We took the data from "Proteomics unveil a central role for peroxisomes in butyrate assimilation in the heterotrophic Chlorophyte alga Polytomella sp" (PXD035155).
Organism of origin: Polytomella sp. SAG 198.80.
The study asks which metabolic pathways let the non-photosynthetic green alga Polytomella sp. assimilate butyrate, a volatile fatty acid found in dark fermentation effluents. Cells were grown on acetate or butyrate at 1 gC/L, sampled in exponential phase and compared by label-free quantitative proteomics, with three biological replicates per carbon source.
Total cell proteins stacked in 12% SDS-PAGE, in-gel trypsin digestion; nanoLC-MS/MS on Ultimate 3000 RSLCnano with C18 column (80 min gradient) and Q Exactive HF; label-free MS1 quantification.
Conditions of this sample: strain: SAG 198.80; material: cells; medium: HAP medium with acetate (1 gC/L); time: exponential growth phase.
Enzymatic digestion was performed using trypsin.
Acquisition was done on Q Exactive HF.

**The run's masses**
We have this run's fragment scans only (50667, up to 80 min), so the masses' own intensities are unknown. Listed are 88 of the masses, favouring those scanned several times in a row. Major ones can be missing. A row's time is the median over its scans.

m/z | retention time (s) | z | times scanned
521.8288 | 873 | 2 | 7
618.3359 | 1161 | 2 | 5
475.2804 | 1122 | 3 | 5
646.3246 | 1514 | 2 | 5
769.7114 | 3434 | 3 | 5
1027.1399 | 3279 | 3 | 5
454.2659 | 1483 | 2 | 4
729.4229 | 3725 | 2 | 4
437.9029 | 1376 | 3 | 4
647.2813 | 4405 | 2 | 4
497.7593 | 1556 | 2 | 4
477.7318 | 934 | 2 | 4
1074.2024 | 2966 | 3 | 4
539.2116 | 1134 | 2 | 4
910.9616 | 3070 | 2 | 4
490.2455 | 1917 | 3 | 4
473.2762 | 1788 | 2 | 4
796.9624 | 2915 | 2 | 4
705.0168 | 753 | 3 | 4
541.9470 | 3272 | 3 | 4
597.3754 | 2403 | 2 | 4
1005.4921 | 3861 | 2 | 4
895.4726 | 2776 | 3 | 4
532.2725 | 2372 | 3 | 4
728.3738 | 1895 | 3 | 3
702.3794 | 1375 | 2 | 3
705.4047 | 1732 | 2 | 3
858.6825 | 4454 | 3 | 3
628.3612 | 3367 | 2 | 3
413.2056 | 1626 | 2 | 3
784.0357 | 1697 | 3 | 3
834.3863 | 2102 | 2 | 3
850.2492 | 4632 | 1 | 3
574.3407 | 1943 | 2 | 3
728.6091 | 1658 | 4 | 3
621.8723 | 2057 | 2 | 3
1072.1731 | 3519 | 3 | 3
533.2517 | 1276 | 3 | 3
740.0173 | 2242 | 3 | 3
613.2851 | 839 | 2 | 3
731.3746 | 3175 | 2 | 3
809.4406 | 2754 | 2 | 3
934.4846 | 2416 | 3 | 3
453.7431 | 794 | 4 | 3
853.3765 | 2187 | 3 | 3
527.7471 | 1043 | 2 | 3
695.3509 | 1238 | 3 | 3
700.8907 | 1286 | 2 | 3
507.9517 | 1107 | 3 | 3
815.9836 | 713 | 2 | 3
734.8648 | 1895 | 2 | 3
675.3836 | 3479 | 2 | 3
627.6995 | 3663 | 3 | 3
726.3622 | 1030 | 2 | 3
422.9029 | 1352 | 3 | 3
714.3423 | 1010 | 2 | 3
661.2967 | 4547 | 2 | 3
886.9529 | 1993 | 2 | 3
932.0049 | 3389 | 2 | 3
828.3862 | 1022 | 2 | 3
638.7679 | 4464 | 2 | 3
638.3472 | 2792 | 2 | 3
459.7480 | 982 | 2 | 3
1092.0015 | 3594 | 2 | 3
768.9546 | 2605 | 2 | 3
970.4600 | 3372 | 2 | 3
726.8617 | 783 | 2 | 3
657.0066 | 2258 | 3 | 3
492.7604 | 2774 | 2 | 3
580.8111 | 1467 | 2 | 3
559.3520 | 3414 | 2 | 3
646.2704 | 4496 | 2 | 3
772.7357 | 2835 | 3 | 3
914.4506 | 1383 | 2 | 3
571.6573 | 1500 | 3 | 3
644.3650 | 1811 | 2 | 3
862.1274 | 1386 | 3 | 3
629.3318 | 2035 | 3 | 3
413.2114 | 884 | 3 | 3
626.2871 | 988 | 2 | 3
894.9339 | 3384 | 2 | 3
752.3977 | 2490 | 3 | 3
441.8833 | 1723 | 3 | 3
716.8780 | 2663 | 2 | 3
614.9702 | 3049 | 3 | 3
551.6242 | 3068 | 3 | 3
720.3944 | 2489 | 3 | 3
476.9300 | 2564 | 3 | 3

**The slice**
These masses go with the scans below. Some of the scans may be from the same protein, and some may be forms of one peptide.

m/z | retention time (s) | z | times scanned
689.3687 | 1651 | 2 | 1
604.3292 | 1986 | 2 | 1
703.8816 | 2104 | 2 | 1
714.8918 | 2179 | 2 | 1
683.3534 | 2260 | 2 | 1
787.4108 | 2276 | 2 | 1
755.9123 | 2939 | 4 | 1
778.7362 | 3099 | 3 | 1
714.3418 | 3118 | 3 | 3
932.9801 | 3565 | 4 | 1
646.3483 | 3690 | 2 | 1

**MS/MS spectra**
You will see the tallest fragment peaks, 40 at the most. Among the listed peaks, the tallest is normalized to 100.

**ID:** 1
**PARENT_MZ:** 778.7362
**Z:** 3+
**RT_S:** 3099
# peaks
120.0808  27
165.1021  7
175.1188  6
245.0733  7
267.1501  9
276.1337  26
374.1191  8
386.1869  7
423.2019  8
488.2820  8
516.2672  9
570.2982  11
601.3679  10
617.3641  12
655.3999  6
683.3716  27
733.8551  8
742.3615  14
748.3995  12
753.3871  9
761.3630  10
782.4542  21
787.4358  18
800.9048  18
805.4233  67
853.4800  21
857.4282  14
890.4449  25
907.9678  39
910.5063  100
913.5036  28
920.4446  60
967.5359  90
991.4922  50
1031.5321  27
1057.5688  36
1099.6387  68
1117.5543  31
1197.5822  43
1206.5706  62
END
Call: RLGENIVAGFAGSAADGMSLLER, 99%
Protein: Uncharacterized protein (PPAR00522_LOCUS14035, A0A7S0V3D0, Polytomella parva)
Marked peaks:
- Imm-F, 120.0808
- y_1, 175.1188
- int(AGF), 276.1337
- b_5, 570.2982
- y_5, 617.3641
- b_6, 683.3716
- y_6, 748.3995
- b_7, 782.4542
- y_7, 805.4233
- b_8, 853.4800
- b_9, 910.5063
- y_8, 920.4446
- y_9, 991.4922
- b_10, 1057.5688
- y_12, 1206.5706

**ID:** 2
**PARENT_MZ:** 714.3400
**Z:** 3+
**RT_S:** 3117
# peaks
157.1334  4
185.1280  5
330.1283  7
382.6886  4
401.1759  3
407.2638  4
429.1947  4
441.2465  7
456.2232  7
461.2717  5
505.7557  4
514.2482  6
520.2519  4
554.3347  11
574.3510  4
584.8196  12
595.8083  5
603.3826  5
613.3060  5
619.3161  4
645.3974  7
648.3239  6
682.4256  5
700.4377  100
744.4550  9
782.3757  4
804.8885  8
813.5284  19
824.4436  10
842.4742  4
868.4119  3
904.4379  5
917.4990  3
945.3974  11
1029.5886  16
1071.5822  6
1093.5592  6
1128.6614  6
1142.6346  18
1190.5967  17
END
Call: none found

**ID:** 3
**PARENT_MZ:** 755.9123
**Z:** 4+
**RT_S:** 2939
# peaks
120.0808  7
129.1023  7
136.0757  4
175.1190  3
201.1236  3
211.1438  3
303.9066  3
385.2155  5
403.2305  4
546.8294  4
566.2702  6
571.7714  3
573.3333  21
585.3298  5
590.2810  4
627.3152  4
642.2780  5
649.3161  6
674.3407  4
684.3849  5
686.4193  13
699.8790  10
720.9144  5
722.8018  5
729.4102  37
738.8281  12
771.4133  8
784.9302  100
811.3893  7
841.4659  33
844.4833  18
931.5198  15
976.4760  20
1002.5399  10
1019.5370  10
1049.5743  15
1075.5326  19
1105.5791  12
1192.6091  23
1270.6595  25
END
Call: AVKPYLAHLVFSGGQIFSSSSSALGLQQK, 90%
Protein: ABC transporter domain-containing protein (PPAR00522_LOCUS4191, A0A7S0US55, Polytomella parva)
Marked peaks:
- Imm-F, 120.0808
- y_1-18, 129.1023
- Imm-Y, 136.0757
- y_3-18, 385.2155
- y_3, 403.2305
- b_10^2, 546.8294
- y_5, 573.3333
- y_6, 686.4193
- b_15^2, 784.9302
- b_16^2, 841.4659
- y_8, 844.4833
- y_9, 931.5198
- y_11, 1105.5791
- y_12, 1192.6091

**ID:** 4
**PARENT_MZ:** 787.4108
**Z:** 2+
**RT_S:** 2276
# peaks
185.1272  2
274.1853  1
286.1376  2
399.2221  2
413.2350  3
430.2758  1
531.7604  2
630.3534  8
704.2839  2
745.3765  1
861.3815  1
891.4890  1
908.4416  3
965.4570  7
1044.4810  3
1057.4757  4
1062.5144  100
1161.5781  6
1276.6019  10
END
Call: ALIDVPGYDAEAIAR, 99%
Protein: Uncharacterized protein (PPAR00522_LOCUS14035, A0A7S0V3D0, Polytomella parva)
Marked peaks:
- b_2, 185.1272
- b_4, 413.2350
- y_4, 430.2758
- y_10^2, 531.7604
- y_6, 630.3534
- y_7, 745.3765
- y_8, 908.4416
- y_9, 965.4570
- y_10, 1062.5144
- y_11, 1161.5781
- y_12, 1276.6019

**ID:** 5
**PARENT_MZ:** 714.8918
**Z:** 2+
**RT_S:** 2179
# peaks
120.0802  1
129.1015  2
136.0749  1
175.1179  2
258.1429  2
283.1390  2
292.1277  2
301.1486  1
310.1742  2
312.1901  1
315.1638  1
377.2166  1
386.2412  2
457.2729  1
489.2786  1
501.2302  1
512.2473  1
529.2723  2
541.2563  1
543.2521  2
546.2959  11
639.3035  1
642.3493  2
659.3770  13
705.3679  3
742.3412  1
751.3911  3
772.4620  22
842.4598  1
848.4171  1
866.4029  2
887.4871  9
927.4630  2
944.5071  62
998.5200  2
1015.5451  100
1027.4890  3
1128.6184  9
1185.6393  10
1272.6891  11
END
Call: GVSGIAGDILGSQVR, 99%
Protein: Major facilitator superfamily (MFS) profile domain-containing protein (PPAR00522_LOCUS13057, A0A7S0YI33, Polytomella parva)
Marked peaks:
- a_2, 129.1015
- y_1, 175.1179
- int(SGI), 258.1429
- b_4-18, 283.1390
- b_4, 301.1486
- int(SQV), 315.1638
- y_4, 489.2786
- y_5-17, 529.2723
- y_5, 546.2959
- b_8-18, 639.3035
- y_6-17, 642.3493
- y_6, 659.3770
- y_7, 772.4620
- y_8, 887.4871
- y_9, 944.5071
- y_10-17, 998.5200
- y_10, 1015.5451
- y_11, 1128.6184
- y_12, 1185.6393
- y_13, 1272.6891

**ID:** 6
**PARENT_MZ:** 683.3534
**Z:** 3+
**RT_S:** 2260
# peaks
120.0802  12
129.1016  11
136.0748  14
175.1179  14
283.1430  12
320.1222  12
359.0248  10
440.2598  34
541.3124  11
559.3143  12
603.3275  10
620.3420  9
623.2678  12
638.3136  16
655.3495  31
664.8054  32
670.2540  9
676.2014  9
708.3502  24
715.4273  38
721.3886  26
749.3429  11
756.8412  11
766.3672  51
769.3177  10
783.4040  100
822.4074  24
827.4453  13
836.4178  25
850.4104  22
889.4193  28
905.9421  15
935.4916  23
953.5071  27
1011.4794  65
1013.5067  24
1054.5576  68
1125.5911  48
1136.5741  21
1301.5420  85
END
Call: YFTNLANVATGIQNTPAPR, 90%
Protein: RIIa domain-containing protein (PPAR00522_LOCUS8137, A0A7S0YEE2, Polytomella parva)
Marked peaks:
- Imm-F, 120.0802
- Imm-Y, 136.0748
- y_1, 175.1179
- a_2, 283.1430
- y_4, 440.2598
- y_5, 541.3124
- y_6-17, 638.3136
- y_6, 655.3495
- y_7, 783.4040
- y_9-18, 935.4916
- y_9, 953.5071
- y_10, 1054.5576
- y_11, 1125.5911

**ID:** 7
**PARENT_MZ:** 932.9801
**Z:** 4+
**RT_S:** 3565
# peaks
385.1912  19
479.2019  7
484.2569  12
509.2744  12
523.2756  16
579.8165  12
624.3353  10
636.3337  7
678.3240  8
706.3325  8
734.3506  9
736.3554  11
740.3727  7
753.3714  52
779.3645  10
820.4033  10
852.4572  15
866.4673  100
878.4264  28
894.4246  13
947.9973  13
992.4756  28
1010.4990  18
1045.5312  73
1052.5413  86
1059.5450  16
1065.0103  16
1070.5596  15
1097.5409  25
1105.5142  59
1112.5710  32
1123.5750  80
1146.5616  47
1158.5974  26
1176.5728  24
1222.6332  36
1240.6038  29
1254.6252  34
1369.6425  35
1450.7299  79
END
Call: AM[Oxidation]LM[Oxidation]KPDILLLDEPTNHLDVTNVAWLENYLSK, 90%
Protein: ABC transporter domain-containing protein (PPAR00522_LOCUS4191, A0A7S0US55, Polytomella parva)
Marked peaks:
- b_4, 479.2019
- b_9^2, 523.2756
- b_10^2, 579.8165
- y_5, 624.3353
- int(PTNHLD), 678.3240
- y_6-17, 736.3554
- y_6, 753.3714
- y_7, 866.4673
- b_9, 1045.5312
- y_8, 1052.5413
- y_9, 1123.5750
- b_20^2, 1146.5616
- y_10, 1222.6332

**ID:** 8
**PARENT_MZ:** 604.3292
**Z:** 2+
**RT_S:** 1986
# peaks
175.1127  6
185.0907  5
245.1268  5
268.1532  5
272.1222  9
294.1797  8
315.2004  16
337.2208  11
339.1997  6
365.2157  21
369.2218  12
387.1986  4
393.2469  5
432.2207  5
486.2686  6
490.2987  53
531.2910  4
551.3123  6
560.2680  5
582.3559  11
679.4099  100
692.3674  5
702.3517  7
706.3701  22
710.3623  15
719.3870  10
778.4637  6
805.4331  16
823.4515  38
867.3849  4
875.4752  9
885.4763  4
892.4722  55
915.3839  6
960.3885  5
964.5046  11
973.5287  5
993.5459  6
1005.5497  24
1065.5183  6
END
Call: TTLSVTDPFVK, 99%
Protein: ABC transporter domain-containing protein (PPAR00522_LOCUS4191, A0A7S0US55, Polytomella parva)
Marked peaks:
- b_2-18, 185.0907
- y_3, 393.2469
- y_4, 490.2987
- y_6, 706.3701
- y_7, 805.4331
- y_8, 892.4722
- y_9, 1005.5497

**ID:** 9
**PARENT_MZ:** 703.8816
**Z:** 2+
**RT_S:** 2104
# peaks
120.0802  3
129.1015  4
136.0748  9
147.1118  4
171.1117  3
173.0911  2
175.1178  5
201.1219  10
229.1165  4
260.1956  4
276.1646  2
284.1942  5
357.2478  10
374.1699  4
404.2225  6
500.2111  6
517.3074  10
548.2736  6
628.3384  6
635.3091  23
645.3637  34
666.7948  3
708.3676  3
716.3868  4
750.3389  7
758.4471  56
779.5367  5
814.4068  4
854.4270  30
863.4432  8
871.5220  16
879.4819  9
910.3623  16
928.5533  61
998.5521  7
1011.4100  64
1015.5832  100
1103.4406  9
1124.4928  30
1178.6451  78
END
Call: EVYSGLLQLQTR, 99%
Protein: GOLD domain-containing protein (PPAR00522_LOCUS13810, A0A7S0V2T3, Polytomella parva)
Marked peaks:
- Imm-Y, 136.0748
- int(GL), 171.1117
- y_1, 175.1178
- a_2, 201.1219
- b_2, 229.1165
- y_2, 276.1646
- int(GLL), 284.1942
- b_3-18, 374.1699
- y_3, 404.2225
- y_4, 517.3074
- y_5-17, 628.3384
- y_5, 645.3637
- y_6, 758.4471
- y_7, 871.5220
- y_8, 928.5533
- y_9-17, 998.5521
- y_9, 1015.5832
- y_10, 1178.6451

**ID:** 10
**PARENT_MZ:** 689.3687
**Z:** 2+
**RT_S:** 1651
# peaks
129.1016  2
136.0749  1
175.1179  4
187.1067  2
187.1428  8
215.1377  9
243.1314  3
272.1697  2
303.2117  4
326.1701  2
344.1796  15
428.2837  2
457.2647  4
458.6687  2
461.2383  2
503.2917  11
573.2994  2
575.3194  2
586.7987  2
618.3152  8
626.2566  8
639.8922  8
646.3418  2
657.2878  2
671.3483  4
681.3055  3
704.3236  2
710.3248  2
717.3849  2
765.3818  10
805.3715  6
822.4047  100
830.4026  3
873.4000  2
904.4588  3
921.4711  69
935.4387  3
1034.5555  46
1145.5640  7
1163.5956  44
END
Call: TLELVGFDAEKR, 99%
Protein: ABC transporter domain-containing protein (PPAR00522_LOCUS4191, A0A7S0US55, Polytomella parva)
Marked peaks:
- y_1, 175.1179
- a_2, 187.1428
- b_2, 215.1377
- int(LE), 243.1314
- y_2, 303.2117
- b_3-18, 326.1701
- b_3, 344.1796
- b_4, 457.2647
- y_8^2, 461.2383
- y_4, 503.2917
- y_10-18^2, 573.2994
- y_5, 618.3152
- y_6, 765.3818
- y_7-17, 805.3715
- y_7, 822.4047
- y_8, 921.4711
- y_9, 1034.5555
- y_10, 1163.5956

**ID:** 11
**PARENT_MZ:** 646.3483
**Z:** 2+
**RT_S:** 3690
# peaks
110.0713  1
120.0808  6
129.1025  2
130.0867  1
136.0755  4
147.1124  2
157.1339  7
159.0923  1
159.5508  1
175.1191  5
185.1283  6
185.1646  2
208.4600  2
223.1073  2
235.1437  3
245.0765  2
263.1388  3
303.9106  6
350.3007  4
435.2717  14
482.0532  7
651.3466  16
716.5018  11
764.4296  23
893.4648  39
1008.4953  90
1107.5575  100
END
Call: ALVDELTDLFR, 99%
Protein: Peroxin/Ferlin domain-containing protein (PPAR00522_LOCUS7969, A0A7S0V169, Polytomella parva)
Marked peaks:
- Imm-F, 120.0808
- a_2, 157.1339
- y_1, 175.1191
- b_2, 185.1283
- int(DE), 245.0765
- y_3, 435.2717
- y_5, 651.3466
- y_6, 764.4296
- y_7, 893.4648
- y_8, 1008.4953
- y_9, 1107.5575

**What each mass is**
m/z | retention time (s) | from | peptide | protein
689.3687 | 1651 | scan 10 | TLELVGFDAEKR | ABC transporter domain-containing protein (A0A7S0US55)
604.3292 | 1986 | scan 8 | TTLSVTDPFVK | ABC transporter domain-containing protein (A0A7S0US55)
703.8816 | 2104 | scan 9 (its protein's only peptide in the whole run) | EVYSGLLQLQTR | GOLD domain-containing protein (A0A7S0V2T3) (rests on one peptide)
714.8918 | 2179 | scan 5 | GVSGIAGDILGSQVR | Major facilitator superfamily (MFS) profile domain-containing protein (A0A7S0YI33)
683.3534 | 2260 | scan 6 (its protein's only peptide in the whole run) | YFTNLANVATGIQNTPAPR | RIIa domain-containing protein (A0A7S0YEE2) (rests on one peptide)
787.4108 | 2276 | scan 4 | ALIDVPGYDAEAIAR | Uncharacterized protein (A0A7S0V3D0)
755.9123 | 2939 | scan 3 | AVKPYLAHLVFSGGQIFSSSSSALGLQQK | ABC transporter domain-containing protein (A0A7S0US55)
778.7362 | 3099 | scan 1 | RLGENIVAGFAGSAADGMSLLER | Uncharacterized protein (A0A7S0V3D0)
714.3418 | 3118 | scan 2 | no label | -
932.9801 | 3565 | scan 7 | AM[Oxidation]LM[Oxidation]KPDILLLDEPTNHLDVTNVAWLENYLSK | ABC transporter domain-containing protein (A0A7S0US55)
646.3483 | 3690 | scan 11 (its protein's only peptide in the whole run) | ALVDELTDLFR | Peroxin/Ferlin domain-containing protein (A0A7S0V169) (rests on one peptide)

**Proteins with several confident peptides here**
- Scans 1 and 4: 2 peptides of Uncharacterized protein (PPAR00522_LOCUS14035, A0A7S0V3D0, Polytomella parva). These scans cover residues 80-102 and 178-192 of its 234 residues.
- Scans 3, 7, 8 and 10: 4 peptides of ABC transporter domain-containing protein (PPAR00522_LOCUS4191, A0A7S0US55, Polytomella parva). These scans cover residues 12-22, 60-88, 227-238 and 258-289 of its 680 residues.